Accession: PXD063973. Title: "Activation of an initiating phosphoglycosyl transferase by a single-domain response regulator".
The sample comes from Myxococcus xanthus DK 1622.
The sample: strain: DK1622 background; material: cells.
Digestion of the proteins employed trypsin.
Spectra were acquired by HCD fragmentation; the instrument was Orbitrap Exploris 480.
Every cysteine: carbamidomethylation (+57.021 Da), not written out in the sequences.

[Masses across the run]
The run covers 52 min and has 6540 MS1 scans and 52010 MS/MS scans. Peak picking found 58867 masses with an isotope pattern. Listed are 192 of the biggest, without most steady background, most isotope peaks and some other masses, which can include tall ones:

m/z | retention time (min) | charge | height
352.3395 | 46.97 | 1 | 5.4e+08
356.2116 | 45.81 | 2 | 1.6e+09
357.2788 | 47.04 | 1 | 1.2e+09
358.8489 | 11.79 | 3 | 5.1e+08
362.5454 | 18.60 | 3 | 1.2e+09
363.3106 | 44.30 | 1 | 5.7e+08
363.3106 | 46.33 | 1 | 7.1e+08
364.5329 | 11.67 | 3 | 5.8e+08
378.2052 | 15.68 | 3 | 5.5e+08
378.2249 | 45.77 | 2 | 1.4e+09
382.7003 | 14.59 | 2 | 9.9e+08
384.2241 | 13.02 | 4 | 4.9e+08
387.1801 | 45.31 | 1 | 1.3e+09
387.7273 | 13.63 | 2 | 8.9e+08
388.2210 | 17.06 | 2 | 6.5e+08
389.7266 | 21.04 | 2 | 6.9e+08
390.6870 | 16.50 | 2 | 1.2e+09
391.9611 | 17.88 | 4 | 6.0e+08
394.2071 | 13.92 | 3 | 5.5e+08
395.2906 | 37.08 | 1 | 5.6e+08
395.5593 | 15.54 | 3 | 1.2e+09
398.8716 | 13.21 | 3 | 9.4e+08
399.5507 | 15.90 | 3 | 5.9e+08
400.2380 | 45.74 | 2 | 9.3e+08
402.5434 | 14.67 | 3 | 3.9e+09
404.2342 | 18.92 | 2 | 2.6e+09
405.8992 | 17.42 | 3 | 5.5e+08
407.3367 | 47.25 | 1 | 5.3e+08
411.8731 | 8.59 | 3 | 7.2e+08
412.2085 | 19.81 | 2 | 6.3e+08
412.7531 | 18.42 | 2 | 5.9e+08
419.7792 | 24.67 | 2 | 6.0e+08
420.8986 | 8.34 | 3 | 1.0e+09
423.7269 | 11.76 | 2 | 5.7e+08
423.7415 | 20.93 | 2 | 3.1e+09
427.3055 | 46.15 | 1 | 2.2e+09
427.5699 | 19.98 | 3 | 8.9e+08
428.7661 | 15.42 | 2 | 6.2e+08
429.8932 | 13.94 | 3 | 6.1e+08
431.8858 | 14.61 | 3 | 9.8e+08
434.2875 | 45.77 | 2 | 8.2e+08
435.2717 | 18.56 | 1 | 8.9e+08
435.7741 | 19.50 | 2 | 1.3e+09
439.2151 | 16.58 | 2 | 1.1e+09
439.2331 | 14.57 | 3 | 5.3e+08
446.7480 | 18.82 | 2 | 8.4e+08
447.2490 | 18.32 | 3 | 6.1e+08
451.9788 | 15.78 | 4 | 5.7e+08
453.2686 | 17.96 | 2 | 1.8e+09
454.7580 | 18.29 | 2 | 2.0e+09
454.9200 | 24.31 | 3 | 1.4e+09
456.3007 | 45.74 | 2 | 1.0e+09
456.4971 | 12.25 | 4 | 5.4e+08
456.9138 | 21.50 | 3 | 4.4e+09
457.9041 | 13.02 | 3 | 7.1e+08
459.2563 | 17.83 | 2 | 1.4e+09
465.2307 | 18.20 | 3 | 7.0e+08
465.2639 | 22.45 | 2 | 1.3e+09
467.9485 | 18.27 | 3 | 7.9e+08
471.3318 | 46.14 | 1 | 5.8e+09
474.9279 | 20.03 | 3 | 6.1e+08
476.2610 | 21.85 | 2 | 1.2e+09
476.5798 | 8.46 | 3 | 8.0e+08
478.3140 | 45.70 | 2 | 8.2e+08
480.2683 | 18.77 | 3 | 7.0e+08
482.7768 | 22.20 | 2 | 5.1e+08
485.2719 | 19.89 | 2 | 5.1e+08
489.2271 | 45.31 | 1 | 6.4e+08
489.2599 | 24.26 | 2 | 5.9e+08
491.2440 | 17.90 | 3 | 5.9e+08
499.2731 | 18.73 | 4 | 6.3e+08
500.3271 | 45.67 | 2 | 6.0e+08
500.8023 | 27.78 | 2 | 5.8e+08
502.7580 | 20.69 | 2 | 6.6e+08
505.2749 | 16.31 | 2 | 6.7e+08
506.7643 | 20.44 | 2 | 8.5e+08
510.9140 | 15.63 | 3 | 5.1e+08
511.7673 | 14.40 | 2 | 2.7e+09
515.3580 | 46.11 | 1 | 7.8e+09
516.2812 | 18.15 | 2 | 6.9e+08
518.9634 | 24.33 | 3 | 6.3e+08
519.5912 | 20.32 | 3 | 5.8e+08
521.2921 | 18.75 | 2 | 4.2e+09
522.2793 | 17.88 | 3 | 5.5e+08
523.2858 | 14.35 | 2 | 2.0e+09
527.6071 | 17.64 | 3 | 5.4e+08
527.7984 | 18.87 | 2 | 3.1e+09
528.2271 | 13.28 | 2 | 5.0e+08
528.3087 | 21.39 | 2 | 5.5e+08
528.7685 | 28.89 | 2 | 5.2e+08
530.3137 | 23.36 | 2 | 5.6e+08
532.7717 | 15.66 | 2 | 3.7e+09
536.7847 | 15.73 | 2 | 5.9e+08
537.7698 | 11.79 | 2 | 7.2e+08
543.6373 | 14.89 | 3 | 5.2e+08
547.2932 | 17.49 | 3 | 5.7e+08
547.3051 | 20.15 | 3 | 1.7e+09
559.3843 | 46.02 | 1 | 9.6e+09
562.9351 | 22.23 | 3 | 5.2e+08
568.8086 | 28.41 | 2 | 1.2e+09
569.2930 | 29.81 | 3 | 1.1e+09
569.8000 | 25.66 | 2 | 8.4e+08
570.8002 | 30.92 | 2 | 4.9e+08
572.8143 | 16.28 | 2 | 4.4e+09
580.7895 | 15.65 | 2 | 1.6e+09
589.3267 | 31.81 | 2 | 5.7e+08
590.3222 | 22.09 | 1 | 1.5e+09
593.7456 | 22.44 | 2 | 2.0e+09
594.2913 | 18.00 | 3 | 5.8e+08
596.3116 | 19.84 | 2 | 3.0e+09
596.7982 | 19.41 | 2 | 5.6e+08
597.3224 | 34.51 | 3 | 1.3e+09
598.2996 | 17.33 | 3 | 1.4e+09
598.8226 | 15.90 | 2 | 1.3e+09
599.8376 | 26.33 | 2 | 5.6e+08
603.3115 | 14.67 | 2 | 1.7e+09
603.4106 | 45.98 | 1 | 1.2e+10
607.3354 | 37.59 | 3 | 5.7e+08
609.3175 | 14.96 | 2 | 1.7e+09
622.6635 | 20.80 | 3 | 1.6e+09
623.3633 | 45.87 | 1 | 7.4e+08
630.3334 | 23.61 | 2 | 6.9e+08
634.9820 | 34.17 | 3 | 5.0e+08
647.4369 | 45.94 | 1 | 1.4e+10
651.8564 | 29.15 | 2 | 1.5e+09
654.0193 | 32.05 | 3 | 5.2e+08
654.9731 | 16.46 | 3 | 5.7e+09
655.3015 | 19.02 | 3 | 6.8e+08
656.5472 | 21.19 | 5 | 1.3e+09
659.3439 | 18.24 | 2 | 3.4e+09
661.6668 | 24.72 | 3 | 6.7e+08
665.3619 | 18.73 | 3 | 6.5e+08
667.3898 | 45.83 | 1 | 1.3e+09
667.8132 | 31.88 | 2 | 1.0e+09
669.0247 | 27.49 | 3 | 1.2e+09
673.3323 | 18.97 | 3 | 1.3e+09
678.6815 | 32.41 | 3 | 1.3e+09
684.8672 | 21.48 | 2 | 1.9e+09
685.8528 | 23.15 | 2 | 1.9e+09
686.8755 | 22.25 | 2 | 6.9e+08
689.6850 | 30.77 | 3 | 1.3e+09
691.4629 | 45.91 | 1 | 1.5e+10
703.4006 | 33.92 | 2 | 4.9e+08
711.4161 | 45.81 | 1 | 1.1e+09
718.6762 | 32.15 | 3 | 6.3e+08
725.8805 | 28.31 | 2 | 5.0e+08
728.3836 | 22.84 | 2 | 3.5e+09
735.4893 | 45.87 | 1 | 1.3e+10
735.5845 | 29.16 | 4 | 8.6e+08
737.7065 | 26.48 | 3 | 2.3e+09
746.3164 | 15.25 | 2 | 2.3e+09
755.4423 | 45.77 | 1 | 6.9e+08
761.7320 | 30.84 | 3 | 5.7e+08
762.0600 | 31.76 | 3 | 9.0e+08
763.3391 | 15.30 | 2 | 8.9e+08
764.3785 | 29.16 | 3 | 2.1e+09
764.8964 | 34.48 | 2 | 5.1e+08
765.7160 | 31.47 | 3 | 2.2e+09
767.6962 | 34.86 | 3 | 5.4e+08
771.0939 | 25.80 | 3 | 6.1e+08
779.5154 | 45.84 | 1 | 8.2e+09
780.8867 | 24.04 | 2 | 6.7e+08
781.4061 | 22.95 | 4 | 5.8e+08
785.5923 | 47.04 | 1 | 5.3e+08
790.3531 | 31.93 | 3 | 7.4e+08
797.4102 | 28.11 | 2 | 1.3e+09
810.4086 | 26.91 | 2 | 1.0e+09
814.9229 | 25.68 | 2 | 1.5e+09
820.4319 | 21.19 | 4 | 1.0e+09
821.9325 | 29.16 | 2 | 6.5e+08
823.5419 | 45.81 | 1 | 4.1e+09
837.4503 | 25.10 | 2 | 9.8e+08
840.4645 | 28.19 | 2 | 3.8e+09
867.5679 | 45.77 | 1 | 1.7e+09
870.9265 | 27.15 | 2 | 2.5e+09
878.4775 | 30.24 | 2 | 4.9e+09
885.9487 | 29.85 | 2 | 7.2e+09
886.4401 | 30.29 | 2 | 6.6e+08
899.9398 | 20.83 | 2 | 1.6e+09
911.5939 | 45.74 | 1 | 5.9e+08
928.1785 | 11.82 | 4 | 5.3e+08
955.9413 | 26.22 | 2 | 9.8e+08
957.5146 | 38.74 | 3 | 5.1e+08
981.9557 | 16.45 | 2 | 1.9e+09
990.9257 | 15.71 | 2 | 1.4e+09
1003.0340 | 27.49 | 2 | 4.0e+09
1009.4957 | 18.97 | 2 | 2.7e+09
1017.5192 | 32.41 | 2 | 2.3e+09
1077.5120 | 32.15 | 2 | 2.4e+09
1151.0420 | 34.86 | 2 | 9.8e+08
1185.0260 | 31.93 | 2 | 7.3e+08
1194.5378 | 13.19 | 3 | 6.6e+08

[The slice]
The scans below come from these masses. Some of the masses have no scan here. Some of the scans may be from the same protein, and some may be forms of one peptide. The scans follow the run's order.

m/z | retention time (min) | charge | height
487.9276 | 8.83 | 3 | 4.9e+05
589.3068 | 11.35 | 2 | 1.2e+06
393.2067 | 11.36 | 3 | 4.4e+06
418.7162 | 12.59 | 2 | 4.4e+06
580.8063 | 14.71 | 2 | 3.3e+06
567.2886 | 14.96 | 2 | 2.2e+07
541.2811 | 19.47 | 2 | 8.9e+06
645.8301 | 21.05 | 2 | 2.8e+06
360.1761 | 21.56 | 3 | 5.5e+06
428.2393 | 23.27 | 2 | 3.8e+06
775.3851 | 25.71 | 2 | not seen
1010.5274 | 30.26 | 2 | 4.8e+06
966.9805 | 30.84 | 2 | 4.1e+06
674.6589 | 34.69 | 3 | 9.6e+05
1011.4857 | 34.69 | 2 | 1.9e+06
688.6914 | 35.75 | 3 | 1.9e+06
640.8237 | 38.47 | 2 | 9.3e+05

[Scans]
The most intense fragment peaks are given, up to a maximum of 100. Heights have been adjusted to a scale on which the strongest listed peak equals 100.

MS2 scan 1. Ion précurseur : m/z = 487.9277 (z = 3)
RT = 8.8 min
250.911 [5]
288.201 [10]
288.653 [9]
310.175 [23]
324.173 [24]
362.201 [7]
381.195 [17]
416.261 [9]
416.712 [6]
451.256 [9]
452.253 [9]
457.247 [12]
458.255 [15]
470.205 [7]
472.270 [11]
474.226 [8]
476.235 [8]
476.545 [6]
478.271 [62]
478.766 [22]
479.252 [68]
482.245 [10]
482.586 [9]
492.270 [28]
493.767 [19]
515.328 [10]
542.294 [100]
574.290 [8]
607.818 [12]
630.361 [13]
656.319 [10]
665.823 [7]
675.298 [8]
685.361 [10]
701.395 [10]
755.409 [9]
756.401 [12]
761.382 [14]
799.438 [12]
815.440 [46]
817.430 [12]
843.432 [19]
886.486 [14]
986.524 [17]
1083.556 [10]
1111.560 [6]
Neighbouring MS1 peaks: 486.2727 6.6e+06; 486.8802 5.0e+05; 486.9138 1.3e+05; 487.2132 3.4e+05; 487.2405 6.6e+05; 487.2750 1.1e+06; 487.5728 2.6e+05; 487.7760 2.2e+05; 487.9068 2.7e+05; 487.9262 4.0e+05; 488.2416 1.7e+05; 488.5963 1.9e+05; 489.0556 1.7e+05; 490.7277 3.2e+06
Annotated peaks: 416.261 = y3 +LQR; 515.328 = y4 +V; 630.361 = y5 +D; 701.395 = y6 +A; 815.440 = y7 +N; 886.486 = y8 +A; 492.270 = y9^2 +P; 479.252 = b4; 288.653 = b5^2 +P; 324.173 = b6^2 +A; 761.382 = b7 +N; 381.195 = b7^2; 416.712 = b8^2 +A; 474.226 = b9^2 +D; 451.256 = a4; 482.245 = precursor-17^3
Best candidate: QRGHPANADVLQR
Confidence in the match: 99%
Source protein: Peptidase, M3 (Thimet oligopeptidase) family (MXAN_5836, Q1D050)

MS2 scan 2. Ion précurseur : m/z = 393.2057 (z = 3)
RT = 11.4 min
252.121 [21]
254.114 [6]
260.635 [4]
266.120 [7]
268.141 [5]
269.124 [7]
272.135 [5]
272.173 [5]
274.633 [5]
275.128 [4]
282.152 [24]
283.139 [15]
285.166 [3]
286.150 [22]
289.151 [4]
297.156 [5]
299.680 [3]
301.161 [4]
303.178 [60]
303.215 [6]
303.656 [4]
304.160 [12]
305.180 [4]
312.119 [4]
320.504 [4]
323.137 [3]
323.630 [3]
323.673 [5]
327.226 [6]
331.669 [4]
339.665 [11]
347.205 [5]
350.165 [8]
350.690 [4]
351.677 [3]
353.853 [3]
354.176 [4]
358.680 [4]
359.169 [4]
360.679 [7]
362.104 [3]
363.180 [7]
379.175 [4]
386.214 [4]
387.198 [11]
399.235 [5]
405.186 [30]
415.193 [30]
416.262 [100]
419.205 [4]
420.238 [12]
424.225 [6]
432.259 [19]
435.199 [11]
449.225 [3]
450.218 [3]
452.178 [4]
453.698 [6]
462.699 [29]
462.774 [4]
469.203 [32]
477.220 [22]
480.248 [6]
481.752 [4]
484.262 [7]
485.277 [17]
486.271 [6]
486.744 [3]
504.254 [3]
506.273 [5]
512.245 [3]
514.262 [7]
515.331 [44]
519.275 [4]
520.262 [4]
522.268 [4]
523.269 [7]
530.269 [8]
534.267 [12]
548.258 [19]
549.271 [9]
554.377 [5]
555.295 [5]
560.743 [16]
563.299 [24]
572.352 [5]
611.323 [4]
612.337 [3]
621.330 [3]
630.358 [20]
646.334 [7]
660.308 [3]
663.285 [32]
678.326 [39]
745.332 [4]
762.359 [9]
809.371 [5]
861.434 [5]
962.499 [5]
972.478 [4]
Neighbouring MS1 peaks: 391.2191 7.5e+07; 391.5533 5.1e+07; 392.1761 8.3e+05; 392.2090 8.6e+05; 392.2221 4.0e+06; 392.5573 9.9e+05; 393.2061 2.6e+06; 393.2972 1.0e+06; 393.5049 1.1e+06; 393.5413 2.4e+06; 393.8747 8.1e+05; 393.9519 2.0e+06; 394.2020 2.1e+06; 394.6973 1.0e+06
Compared with scan 1, this peptide measures about 284.17 Da lighter. Shared peaks include that scan's y3, y4 and y5. Shifted by that mass, divided by the ion's charge: scan 1's b7 to 477.220 (b5 here), b8^2 to 274.633 (b6^2 here).
Annotated peaks: 303.178 = y2 +QR; 416.262 = y3 +L; 515.331 = y4 +V; 630.358 = y5 +D; 363.180 = b4; 477.220 = b5 +N; 548.258 = b6 +A; 274.633 = b6^2; 663.285 = b7 +D; 762.359 = b8 +V; 285.166 = y2-18; 286.150 = y2-17; 399.235 = y3-17; 266.120 = b6-17^2; 323.630 = b7-17^2; 745.332 = b8-17; 449.225 = a5; 520.262 = a6; 283.139 = PAN internal; 354.176 = PANA internal; 469.203 = PANAD internal
Best candidate: GHPANADVLQR
Confidence in the match: 99%
Source protein: Peptidase, M3 (Thimet oligopeptidase) family (MXAN_5836, Q1D050)
Further peaks fit a co-eluting peptide: REEVPTDNLDKEK (4+), giving 415.193 = b3; 514.262 = b4; 519.275 = y4; 861.434 = y7

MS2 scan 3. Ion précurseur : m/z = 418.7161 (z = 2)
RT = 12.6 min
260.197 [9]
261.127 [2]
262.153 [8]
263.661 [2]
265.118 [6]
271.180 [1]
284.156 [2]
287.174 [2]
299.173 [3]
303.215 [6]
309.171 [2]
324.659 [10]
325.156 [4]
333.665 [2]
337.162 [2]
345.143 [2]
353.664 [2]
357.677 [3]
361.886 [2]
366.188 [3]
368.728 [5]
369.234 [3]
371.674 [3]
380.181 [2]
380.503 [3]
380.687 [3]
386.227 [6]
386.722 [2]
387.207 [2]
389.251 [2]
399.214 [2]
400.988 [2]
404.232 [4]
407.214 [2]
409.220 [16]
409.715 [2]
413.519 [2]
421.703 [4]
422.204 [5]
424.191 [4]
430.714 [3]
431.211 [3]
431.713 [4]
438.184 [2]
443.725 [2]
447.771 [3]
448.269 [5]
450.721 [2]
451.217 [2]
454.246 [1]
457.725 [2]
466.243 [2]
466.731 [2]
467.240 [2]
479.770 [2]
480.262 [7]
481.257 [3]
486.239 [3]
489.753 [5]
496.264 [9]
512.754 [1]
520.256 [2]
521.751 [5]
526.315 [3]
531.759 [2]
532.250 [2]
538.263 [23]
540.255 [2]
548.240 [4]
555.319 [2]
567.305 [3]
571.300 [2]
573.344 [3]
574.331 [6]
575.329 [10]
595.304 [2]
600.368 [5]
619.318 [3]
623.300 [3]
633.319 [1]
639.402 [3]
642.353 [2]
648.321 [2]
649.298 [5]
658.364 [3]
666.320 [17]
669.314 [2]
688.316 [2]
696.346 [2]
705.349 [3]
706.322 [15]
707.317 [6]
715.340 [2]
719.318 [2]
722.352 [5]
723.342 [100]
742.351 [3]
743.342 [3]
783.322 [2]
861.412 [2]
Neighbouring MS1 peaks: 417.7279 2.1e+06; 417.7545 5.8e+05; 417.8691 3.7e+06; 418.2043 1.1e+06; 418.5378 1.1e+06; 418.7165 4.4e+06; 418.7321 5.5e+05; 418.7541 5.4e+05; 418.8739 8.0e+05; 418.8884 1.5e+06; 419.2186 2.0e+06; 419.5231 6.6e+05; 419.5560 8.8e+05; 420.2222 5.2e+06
Annotated peaks: 262.153 = y2 +SR; 409.220 = y3 +F; 538.263 = y4 +E; 666.320 = y5 +Q; 333.665 = y5^2; 723.342 = y6 +G; 299.173 = b3 +IGQ; 520.256 = y4-18; 649.298 = y5-17; 324.659 = y5-18^2; 325.156 = y5-17^2; 706.322 = y6-17; 353.664 = y6-17^2; 271.180 = a3; 409.715 = precursor-18^2
Best candidate: IGQEFSR
Confidence in the match: 99%
Source protein: Peptidase, M3 (Thimet oligopeptidase) family (MXAN_5836, Q1D050)

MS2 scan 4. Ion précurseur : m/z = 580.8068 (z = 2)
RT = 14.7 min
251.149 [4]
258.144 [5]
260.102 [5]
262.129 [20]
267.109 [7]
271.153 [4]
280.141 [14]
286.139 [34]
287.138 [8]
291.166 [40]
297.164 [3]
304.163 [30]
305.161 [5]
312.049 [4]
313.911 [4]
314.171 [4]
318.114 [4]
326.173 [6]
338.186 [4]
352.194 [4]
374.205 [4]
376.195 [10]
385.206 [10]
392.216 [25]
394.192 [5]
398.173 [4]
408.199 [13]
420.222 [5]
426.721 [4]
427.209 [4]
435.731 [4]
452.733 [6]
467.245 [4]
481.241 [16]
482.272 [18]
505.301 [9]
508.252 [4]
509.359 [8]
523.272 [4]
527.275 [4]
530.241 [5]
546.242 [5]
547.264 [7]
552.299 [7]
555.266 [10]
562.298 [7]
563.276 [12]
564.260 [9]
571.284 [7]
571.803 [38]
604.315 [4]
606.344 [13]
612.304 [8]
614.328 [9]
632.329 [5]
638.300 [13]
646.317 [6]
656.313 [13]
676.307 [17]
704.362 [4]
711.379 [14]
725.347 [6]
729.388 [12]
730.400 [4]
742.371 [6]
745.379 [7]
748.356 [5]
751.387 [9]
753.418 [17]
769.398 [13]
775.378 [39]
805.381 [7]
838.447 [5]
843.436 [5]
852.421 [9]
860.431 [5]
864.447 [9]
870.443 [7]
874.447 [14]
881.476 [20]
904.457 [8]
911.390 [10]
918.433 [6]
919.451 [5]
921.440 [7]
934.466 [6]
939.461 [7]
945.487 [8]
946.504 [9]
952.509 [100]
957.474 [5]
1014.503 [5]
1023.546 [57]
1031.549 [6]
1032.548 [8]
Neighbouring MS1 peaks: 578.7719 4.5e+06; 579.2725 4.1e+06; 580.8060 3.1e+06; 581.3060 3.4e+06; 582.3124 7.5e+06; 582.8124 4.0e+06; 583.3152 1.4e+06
Annotated peaks: 291.166 = y3 +SGK; 392.216 = y4 +T; 505.301 = y5 +L; 606.344 = y6 +T; 753.418 = y7 +F; 881.476 = y8 +Q; 952.509 = y9 +A; 1023.546 = y10 +A; 280.141 = b3 +HAA; 408.199 = b4 +Q; 555.266 = b5 +F; 656.313 = b6 +T; 769.398 = b7 +L; 385.206 = b7^2; 870.443 = b8 +T; 435.731 = b8^2; 957.474 = b9 +S; 1014.503 = b10 +G; 374.205 = y4-18; 864.447 = y8-17; 262.129 = b3-18; 638.300 = b6-18; 751.387 = b7-18; 376.195 = b7-18^2; 852.421 = b8-18; 426.721 = b8-18^2; 427.209 = b8-17^2; 939.461 = b9-18; 527.275 = a5; 571.803 = precursor-18^2
Best candidate: HAAQFTLTSGK
Confidence in the match: 99%
Source protein: Peptidase, M3 (Thimet oligopeptidase) family (MXAN_5836, Q1D050)

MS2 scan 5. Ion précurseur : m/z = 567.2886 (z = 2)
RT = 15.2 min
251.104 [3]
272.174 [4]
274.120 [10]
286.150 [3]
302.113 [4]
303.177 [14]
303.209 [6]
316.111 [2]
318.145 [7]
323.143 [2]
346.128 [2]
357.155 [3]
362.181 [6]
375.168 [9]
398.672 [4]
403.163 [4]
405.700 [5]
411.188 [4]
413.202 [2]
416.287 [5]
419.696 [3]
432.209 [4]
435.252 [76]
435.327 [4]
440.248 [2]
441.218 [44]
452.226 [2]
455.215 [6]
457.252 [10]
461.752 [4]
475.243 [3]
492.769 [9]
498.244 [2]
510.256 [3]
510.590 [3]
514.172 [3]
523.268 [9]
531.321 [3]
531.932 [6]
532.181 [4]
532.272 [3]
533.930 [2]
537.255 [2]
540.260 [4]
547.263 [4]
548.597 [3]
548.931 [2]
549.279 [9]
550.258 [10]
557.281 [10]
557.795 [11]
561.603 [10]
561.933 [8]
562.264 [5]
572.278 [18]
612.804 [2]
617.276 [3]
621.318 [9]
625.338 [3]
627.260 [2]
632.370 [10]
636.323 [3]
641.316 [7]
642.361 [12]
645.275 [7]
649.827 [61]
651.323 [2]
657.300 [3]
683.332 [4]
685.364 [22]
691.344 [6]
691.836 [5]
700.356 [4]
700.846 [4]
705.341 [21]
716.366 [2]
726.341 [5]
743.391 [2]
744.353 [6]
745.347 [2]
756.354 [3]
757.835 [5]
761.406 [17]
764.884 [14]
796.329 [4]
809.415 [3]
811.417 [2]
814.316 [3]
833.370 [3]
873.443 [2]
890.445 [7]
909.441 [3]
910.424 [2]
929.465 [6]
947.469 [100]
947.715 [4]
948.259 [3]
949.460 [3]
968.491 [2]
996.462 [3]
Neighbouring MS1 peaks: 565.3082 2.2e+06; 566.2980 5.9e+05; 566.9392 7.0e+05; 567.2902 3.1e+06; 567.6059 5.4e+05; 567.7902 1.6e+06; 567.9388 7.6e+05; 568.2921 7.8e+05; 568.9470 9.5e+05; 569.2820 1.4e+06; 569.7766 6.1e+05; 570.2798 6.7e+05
Annotated peaks: 416.287 = y4; 531.321 = y5 +D; 632.370 = y6 +T; 761.406 = y7 +E; 890.445 = y8 +E; 947.469 = y9 +G; 743.391 = y7-18; 929.465 = y9-18
Best candidate: SVGEETDIVGK
Confidence in the match: 99%
Source protein: Histidine--tRNA ligase (hisS, Q1D613)

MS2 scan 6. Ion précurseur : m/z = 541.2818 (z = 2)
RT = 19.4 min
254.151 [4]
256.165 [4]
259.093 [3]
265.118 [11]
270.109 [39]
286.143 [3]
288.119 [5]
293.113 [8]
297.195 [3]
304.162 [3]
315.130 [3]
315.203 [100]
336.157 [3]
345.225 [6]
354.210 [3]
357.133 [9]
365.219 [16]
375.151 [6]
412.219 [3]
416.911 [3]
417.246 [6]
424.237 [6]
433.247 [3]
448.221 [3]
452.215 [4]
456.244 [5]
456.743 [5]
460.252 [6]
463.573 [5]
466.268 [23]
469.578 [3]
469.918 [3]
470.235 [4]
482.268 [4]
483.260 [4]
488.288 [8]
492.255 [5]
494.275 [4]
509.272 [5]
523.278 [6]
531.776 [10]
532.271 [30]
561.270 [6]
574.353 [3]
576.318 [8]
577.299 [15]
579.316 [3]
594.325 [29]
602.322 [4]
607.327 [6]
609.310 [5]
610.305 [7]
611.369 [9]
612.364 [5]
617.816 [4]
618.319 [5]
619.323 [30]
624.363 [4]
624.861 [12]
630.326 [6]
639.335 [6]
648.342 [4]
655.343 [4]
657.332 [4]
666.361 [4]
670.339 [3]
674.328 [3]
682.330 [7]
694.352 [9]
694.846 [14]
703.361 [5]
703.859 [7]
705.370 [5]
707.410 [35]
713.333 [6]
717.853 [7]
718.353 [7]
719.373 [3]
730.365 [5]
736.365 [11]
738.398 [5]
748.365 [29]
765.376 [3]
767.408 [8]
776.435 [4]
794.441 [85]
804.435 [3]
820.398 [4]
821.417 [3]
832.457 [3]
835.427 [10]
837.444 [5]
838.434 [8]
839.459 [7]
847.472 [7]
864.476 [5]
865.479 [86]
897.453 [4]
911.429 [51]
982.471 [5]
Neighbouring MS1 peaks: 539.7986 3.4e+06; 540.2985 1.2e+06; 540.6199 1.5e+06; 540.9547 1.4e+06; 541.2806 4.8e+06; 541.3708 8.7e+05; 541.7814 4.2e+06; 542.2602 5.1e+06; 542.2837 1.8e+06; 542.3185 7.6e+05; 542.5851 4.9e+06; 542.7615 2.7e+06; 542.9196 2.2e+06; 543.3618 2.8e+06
Annotated peaks: 365.219 = y3 +FAK; 466.268 = y4 +T; 594.325 = y5 +Q; 707.410 = y6 +L; 354.210 = y6^2; 794.441 = y7 +S; 865.479 = y8 +A; 433.247 = y8^2; 288.119 = b3 +DTA; 375.151 = b4 +S; 576.318 = y5-18; 577.299 = y5-17; 776.435 = y7-18; 847.472 = y8-18; 424.237 = y8-18^2; 270.109 = b3-18; 532.271 = precursor-18^2; 448.221 = QTFA internal
Best candidate: DTASLQTFAK
Confidence in the match: 99%
Source protein: Peptidase, M3 (Thimet oligopeptidase) family (MXAN_5836, Q1D050)
Further peaks fit a co-eluting peptide: TAYEMALER (2+), giving 304.162 = y2; 336.157 = b3; 417.246 = y3; 619.323 = y5; 748.365 = y6; 911.429 = y7; 982.471 = y8

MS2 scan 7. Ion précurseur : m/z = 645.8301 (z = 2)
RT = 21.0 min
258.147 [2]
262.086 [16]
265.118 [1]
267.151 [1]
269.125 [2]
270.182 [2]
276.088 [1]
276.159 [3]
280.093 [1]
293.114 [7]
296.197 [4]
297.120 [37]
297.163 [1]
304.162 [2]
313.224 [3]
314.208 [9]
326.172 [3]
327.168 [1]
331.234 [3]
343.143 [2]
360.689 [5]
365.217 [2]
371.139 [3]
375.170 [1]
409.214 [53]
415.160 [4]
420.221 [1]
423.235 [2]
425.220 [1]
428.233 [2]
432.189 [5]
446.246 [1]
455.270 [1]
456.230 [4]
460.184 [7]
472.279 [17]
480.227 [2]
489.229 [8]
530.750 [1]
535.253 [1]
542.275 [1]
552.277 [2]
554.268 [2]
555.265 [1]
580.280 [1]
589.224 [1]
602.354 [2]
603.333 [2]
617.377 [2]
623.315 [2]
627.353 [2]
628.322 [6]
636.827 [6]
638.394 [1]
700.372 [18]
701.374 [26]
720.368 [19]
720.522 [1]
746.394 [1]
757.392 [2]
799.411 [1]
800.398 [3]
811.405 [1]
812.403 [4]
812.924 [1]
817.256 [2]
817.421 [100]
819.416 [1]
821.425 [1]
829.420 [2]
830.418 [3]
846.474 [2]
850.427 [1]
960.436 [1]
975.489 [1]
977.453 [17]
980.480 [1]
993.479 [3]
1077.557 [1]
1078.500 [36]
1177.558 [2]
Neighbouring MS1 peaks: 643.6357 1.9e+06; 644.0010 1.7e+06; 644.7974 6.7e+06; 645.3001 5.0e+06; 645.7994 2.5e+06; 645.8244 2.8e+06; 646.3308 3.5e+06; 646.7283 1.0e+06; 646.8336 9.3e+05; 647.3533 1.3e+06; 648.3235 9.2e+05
Annotated peaks: 423.235 = y3 +FTR; 552.277 = y4 +E; 623.315 = y5 +A; 720.368 = y6 +P; 360.689 = y6^2; 817.421 = y7 +P; 409.214 = y7^2; 977.453 = y8 +C; 489.229 = y8^2; 1078.500 = y9 +T; 1177.558 = y10 +V; 314.208 = b3 +LVT; 535.253 = y4-17; 799.411 = y7-18; 800.398 = y7-17; 480.227 = y8-18^2; 530.750 = y9-18^2; 580.280 = y10-18^2; 296.197 = b3-18; 456.230 = b4-18; 636.827 = precursor-18^2; 262.086 = TC internal
Best candidate: LVTCPPAEFTR
Confidence in the match: 99%
Source protein: Peptidase, M3 (Thimet oligopeptidase) family (MXAN_5836, Q1D050)

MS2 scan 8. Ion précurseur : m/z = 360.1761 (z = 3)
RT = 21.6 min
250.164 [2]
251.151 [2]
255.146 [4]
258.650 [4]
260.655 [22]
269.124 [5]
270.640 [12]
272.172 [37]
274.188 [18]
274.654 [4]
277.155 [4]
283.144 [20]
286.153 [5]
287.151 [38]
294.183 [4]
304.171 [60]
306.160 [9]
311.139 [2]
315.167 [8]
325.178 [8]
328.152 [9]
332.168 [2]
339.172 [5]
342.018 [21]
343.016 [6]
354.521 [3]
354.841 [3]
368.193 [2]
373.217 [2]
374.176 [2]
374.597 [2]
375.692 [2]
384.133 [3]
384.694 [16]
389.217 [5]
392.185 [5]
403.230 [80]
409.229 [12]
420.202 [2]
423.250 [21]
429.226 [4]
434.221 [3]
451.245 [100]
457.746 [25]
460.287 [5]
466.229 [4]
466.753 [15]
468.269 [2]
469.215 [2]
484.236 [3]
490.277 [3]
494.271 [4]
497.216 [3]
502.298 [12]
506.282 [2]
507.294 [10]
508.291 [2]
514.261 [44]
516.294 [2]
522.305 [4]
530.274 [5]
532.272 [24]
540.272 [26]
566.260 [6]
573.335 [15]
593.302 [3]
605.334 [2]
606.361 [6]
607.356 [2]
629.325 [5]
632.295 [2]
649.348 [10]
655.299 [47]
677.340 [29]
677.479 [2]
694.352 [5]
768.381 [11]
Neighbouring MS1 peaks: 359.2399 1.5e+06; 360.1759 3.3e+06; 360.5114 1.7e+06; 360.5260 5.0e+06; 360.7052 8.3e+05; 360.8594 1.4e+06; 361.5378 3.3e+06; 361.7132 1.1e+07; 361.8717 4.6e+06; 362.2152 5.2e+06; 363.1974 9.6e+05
Annotated peaks: 272.172 = y2 +PR; 409.229 = y3 +H; 540.272 = y4 +M; 270.640 = y4^2; 655.299 = y5 +D; 328.152 = y5^2; 768.381 = y6 +L; 384.694 = y6^2; 466.229 = y7^2 +Y; 311.139 = b2 +FY; 255.146 = y2-17; 375.692 = y6-18^2; 283.144 = a2; 384.133 = DMH internal; 392.185 = YLD internal; 497.216 = LDMH internal
Best candidate: FYLDMHPR
Confidence in the match: 99%
Source protein: Peptidase, M3 (Thimet oligopeptidase) family (MXAN_5836, Q1D050)
Further peaks fit a co-eluting peptide: FRFPEVER (3+), giving 403.230 = y3; 451.245 = b3; 532.272 = y4; 629.325 = y5; 677.340 = b5

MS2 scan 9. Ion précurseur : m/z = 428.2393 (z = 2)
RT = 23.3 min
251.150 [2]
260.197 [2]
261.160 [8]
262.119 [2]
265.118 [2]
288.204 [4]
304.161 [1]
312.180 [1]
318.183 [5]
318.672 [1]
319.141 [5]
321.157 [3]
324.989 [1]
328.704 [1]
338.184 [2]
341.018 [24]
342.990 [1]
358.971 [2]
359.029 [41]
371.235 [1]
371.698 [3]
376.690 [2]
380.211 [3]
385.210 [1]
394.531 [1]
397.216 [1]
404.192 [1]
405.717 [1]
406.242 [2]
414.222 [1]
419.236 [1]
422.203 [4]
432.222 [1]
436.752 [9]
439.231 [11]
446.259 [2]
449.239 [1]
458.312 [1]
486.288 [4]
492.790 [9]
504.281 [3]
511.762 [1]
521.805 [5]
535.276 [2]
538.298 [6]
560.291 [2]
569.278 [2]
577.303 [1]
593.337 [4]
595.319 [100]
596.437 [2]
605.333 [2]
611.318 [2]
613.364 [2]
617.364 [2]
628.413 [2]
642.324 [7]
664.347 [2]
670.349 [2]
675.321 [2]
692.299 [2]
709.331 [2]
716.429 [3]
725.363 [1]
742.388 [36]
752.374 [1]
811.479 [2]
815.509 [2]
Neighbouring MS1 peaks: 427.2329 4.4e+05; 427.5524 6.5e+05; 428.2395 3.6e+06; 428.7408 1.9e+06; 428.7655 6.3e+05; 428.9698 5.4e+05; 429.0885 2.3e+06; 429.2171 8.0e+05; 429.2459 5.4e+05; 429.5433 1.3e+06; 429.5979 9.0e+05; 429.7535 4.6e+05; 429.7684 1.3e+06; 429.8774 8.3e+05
Annotated peaks: 338.184 = y2 +YR; 439.231 = y3 +T; 538.298 = y4 +V; 595.319 = y5 +G; 742.388 = y6 +F; 371.698 = y6^2; 261.160 = b2 +LF; 318.183 = b3 +G; 321.157 = y2-17; 422.203 = y3-17; 725.363 = y6-17; 419.236 = precursor-18^2; 265.118 = TY internal
Best candidate: LFGVTYR
Confidence in the match: 99%
Source protein: Peptidase, M3 (Thimet oligopeptidase) family (MXAN_5836, Q1D050)

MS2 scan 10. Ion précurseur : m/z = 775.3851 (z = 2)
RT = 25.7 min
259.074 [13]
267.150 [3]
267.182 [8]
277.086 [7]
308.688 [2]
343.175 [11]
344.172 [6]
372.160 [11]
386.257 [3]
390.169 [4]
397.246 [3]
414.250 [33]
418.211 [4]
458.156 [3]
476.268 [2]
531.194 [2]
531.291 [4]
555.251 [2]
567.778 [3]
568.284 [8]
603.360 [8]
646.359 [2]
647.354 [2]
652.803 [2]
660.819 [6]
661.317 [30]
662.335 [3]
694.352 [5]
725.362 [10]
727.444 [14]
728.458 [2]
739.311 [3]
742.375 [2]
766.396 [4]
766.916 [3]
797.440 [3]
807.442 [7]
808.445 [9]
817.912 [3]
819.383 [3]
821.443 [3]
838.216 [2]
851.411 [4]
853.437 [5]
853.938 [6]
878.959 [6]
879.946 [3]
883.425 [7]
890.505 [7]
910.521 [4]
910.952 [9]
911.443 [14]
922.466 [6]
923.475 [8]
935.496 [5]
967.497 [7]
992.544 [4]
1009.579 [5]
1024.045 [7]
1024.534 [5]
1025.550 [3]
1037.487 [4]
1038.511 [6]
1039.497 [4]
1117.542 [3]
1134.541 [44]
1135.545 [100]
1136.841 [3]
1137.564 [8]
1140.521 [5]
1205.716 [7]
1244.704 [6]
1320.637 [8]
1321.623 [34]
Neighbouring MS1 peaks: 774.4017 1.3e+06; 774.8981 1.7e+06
Annotated peaks: no ion series assigned
Best candidate: no peptide assigned

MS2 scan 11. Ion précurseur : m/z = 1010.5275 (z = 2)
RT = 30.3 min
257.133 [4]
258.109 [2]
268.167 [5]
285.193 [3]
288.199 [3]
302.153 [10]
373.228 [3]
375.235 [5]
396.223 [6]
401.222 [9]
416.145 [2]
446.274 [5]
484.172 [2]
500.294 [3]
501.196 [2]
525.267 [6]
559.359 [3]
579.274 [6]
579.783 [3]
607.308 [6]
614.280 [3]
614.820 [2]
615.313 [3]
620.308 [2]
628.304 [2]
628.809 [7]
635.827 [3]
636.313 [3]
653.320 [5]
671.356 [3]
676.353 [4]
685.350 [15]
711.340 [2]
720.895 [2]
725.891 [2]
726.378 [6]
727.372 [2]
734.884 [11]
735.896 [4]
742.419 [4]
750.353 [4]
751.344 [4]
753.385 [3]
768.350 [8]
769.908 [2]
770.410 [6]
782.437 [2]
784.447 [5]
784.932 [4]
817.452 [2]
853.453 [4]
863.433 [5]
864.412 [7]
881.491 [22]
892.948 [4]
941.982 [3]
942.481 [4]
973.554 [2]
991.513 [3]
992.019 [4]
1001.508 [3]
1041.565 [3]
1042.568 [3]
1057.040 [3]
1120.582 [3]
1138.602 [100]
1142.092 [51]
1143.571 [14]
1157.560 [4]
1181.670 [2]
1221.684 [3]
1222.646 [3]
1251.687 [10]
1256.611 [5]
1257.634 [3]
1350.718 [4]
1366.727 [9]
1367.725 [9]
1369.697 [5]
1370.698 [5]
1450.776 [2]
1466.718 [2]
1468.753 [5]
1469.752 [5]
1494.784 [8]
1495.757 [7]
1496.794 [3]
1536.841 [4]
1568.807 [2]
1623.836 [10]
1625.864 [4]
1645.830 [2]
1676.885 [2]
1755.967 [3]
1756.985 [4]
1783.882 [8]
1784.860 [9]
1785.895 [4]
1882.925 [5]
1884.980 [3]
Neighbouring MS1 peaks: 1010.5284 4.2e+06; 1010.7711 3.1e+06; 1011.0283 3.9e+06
Annotated peaks: no ion series assigned
Best candidate: unidentified
Seems to contain ions of: GPLQEQDIPCPPQLASLR (2+), giving 268.167 = b3; 375.235 = y3; 396.223 = b4; 446.274 = y4; 525.267 = b5; 559.359 = y5; 768.350 = b7; 1138.602 = y10; 1251.687 = y11

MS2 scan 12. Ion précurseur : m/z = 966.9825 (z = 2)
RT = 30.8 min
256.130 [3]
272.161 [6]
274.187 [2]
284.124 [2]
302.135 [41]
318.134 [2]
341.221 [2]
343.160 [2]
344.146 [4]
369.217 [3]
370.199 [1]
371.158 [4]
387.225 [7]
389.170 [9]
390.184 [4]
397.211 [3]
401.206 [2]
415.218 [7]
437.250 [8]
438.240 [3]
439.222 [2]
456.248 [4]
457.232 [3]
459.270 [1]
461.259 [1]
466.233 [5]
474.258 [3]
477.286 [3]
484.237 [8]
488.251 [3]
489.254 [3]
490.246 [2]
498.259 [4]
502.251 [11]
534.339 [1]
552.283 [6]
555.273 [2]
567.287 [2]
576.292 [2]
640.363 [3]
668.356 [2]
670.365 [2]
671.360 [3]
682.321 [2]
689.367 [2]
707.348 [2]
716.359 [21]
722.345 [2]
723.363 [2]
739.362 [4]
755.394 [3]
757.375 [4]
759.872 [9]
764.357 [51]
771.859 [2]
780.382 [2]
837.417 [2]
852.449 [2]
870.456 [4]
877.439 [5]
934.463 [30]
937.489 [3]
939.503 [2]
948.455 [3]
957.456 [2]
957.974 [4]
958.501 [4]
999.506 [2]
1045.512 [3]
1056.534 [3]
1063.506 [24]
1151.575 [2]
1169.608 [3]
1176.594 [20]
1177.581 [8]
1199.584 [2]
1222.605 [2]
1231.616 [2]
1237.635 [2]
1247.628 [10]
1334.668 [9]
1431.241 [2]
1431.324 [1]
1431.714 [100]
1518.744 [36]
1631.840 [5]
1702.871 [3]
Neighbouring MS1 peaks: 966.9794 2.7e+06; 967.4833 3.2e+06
Annotated peaks: 274.187 = y2 +VR; 437.250 = y3 +Y; 552.283 = y4 +D; 764.357 = y6 +PD; 877.439 = y7 +L; 934.463 = y8 +G; 1063.506 = y9 +E; 1176.594 = y10 +L; 1247.628 = y11 +A; 1334.668 = y12 +S; 1431.714 = y13 +P; 716.359 = y13^2; 1518.744 = y14 +S; 759.872 = y14^2; 1631.840 = y15 +L; 1702.871 = y16 +A; 302.135 = b3 +TEA; 415.218 = b4 +L; 502.251 = b5 +S; 757.375 = b8 +PSA; 870.456 = b9 +L; 999.506 = b10 +E; 1056.534 = b11 +G; 1169.608 = b12 +L; 707.348 = y13-18^2; 284.124 = b3-18; 397.211 = b4-18; 484.237 = b5-18; 739.362 = b8-18; 852.449 = b9-18; 387.225 = a4; 474.258 = a5; 957.974 = precursor-18^2; 256.130 = PSA internal; 272.161 = ALS internal; 343.160 = SPSA internal; 401.206 = EALS internal; 498.259 = PSALE internal
Best candidate: TEALSPSALEGLPDDYVR
Confidence in the match: 99%
Source protein: Peptidase, M3 (Thimet oligopeptidase) family (MXAN_5836, Q1D050)

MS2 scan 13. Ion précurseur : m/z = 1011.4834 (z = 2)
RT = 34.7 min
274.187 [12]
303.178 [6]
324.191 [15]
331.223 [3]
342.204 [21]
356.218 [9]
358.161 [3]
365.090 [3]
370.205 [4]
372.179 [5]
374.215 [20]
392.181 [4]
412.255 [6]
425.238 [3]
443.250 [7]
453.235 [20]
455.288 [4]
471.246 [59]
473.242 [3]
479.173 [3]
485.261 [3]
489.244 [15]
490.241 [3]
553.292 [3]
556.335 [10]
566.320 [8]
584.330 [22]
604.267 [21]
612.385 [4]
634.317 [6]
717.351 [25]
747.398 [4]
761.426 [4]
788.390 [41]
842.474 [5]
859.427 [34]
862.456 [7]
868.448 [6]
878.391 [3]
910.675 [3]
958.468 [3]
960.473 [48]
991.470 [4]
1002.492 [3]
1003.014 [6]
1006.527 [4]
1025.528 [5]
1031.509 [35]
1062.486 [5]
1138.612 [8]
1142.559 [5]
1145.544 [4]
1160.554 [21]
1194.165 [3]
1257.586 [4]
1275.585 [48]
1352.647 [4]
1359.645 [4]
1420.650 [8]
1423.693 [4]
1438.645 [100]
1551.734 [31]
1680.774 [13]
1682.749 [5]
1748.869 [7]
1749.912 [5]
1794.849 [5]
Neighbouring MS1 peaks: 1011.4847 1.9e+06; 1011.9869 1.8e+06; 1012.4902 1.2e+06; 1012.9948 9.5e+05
Annotated peaks: 303.178 = y3 +GAR; 374.215 = y4 +A; 489.244 = y5 +D; 604.267 = y6 +D; 717.351 = y7 +L; 788.390 = y8 +A; 859.427 = y9 +A; 960.473 = y10 +T; 1031.509 = y11 +A; 1160.554 = y12 +E; 1275.585 = y13 +D; 1438.645 = y14 +Y; 1551.734 = y15 +I; 1680.774 = y16 +E; 342.204 = b3 +EVL; 471.246 = b4 +E; 584.330 = b5 +I; 747.398 = b6 +Y; 991.470 = b8 +DE; 1062.486 = b9 +A; 1142.559 = y12-18; 1257.586 = y13-18; 1420.650 = y14-18; 324.191 = b3-18; 453.235 = b4-18; 566.320 = b5-18; 1145.544 = b10-18; 443.250 = a4; 556.335 = a5; 1002.492 = precursor-18^2; 356.218 = LEI internal; 392.181 = IYD internal; 455.288 = VLEI internal
Best candidate: EVLEIYDEATAALDDAGAR
Confidence in the match: 50%
Other contenders: EVLELYDEATAALDDAGAR (prob. 50%)
Source protein: Peptidase, M3 (Thimet oligopeptidase) family (MXAN_5836, Q1D050)

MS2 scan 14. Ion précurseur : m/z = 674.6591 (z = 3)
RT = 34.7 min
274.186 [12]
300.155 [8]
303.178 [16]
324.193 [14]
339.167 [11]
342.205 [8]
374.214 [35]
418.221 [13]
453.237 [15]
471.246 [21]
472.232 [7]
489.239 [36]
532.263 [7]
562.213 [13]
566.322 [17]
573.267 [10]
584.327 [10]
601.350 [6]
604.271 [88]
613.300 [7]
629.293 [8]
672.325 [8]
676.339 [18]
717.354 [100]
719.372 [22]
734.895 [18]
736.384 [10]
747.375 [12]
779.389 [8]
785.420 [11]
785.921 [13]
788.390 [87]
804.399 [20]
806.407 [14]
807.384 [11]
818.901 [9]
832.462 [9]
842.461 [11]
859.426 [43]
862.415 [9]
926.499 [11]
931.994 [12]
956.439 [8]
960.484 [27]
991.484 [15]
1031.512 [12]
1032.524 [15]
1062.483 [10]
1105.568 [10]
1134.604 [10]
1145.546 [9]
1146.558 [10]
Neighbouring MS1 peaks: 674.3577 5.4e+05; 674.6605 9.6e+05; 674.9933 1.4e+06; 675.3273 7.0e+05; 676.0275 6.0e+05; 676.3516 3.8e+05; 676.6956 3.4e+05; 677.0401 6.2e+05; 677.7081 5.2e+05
Annotated peaks: 303.178 = y3 +GAR; 374.214 = y4 +A; 489.239 = y5 +D; 604.271 = y6 +D; 717.354 = y7 +L; 788.390 = y8 +A; 859.426 = y9 +A; 960.484 = y10 +T; 1031.512 = y11 +A; 342.205 = b3 +EVL; 471.246 = b4 +E; 584.327 = b5 +I; 862.415 = b7 +YD; 472.232 = y10-17^2; 629.293 = y13-18^2; 324.193 = b3-18; 453.237 = b4-18; 566.322 = b5-18; 1145.546 = b10-18; 300.155 = ALD internal; 1032.524 = y11 M+1; 1146.558 = b10-18 M+1
Best candidate: EVLEIYDEATAALDDAGAR
Confidence in the match: 50%
Other contenders: EVLELYDEATAALDDAGAR (prob. 50%)
Source protein: Peptidase, M3 (Thimet oligopeptidase) family (MXAN_5836, Q1D050)

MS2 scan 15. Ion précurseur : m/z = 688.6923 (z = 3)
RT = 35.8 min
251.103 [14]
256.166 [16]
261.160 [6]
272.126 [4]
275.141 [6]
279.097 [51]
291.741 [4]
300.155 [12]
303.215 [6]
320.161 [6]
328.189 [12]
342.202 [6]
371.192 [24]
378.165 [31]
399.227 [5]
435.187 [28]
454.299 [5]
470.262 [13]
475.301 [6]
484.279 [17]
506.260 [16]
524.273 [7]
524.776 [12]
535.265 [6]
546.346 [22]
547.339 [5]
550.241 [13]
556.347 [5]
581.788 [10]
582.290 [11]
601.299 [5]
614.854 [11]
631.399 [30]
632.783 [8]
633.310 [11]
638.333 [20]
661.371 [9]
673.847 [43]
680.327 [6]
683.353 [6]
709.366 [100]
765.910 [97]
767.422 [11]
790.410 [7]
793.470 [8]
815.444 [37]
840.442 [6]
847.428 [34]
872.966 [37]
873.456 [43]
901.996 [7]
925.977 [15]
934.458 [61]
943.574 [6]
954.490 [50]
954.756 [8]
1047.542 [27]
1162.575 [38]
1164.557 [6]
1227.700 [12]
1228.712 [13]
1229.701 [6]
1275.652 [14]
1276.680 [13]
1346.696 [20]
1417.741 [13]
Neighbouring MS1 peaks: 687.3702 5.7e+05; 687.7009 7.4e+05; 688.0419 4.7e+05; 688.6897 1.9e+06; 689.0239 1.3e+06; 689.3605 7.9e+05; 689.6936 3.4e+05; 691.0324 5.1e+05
Annotated peaks: 303.215 = y2 +RK; 475.301 = y4 +AT; 546.346 = y5 +A; 661.371 = y6 +D; 790.410 = y7 +E; 847.428 = y8 +G; 934.458 = y9 +S; 1047.542 = y10 +L; 524.273 = y10^2; 1162.575 = y11 +D; 581.788 = y11^2; 1275.652 = y12 +L; 638.333 = y12^2; 1346.696 = y13 +A; 673.847 = y13^2; 1417.741 = y14 +A; 709.366 = y14^2; 765.910 = y15^2 +L; 815.444 = y16^2 +V; 872.966 = y17^2 +D; 954.490 = y18^2 +Y; 320.161 = b3 +GVY; 435.187 = b4 +D; 251.103 = YD-28 internal; 256.166 = LAA internal; 279.097 = YD internal; 300.155 = ALD internal; 328.189 = DVL internal; 342.202 = LDL internal; 371.192 = AALD internal; 378.165 = VYD internal; 399.227 = DVLA internal; 582.290 = y11^2 M+1
Best candidate: GVYDVLAALDLSGEDAATRK
Confidence in the match: 99%
Source protein: Peptidase, M3 (Thimet oligopeptidase) family (MXAN_5836, Q1D050)

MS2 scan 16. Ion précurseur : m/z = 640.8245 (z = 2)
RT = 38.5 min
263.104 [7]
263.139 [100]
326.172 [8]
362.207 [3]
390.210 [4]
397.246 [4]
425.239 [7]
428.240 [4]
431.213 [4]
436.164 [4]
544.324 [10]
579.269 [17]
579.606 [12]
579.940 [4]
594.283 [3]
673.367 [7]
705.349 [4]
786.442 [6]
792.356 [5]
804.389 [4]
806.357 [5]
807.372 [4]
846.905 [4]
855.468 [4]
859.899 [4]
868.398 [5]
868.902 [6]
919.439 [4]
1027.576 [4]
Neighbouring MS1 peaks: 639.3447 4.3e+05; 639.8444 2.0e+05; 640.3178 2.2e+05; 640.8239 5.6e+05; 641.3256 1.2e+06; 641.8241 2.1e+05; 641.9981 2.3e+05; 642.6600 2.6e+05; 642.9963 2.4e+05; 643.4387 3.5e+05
Annotated peaks: 263.139 = y2 +PF; 362.207 = y3 +V; 431.213 = b4; 594.283 = b5 +Y; 806.357 = b7 +PD; 919.439 = b8 +I; 326.172 = PDI internal; 425.239 = PDIV internal
Best candidate: ITTDYPDIVPF
Confidence in the match: 99%
Source protein: Peptidase, M3 (Thimet oligopeptidase) family (MXAN_5836, Q1D050)

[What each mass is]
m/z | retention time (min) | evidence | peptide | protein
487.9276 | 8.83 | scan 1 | QRGHPANADVLQR | Peptidase, M3 (Thimet oligopeptidase) family (Q1D050)
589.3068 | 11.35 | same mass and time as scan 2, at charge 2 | GHPANADVLQR | Peptidase, M3 (Thimet oligopeptidase) family (Q1D050)
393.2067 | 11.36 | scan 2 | GHPANADVLQR | Peptidase, M3 (Thimet oligopeptidase) family (Q1D050)
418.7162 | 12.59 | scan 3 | IGQEFSR | Peptidase, M3 (Thimet oligopeptidase) family (Q1D050)
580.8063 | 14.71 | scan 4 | HAAQFTLTSGK | Peptidase, M3 (Thimet oligopeptidase) family (Q1D050)
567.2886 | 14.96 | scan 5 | SVGEETDIVGK | hisS
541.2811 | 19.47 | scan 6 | DTASLQTFAK | Peptidase, M3 (Thimet oligopeptidase) family (Q1D050)
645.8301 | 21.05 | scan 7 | LVTCPPAEFTR | Peptidase, M3 (Thimet oligopeptidase) family (Q1D050)
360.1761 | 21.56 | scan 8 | FYLDMHPR | Peptidase, M3 (Thimet oligopeptidase) family (Q1D050)
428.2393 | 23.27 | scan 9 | LFGVTYR | Peptidase, M3 (Thimet oligopeptidase) family (Q1D050)
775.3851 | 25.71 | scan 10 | no label | -
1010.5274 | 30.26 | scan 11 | no label | -
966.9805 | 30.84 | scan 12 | TEALSPSALEGLPDDYVR | Peptidase, M3 (Thimet oligopeptidase) family (Q1D050)
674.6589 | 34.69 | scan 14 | EVLEIYDEATAALDDAGAR (I or L uncertain) | Peptidase, M3 (Thimet oligopeptidase) family (Q1D050)
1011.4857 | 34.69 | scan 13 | EVLEIYDEATAALDDAGAR (I or L uncertain) | Peptidase, M3 (Thimet oligopeptidase) family (Q1D050)
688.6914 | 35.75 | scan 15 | GVYDVLAALDLSGEDAATRK | Peptidase, M3 (Thimet oligopeptidase) family (Q1D050)
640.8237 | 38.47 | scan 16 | ITTDYPDIVPF | Peptidase, M3 (Thimet oligopeptidase) family (Q1D050)

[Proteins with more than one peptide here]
- Scans 1, 2, 3, 4, 6, 7, 8, 9, 12, 13, 14, 15 and 16: 12 peptides of Peptidase, M3 (Thimet oligopeptidase) family (MXAN_5836, Q1D050). These scans cover residues 49-59, 86-104, 140-159, 193-199, 207-224, 236-246, 265-277, 390-396, 423-430, 436-446 and 522-531 of its 687 residues.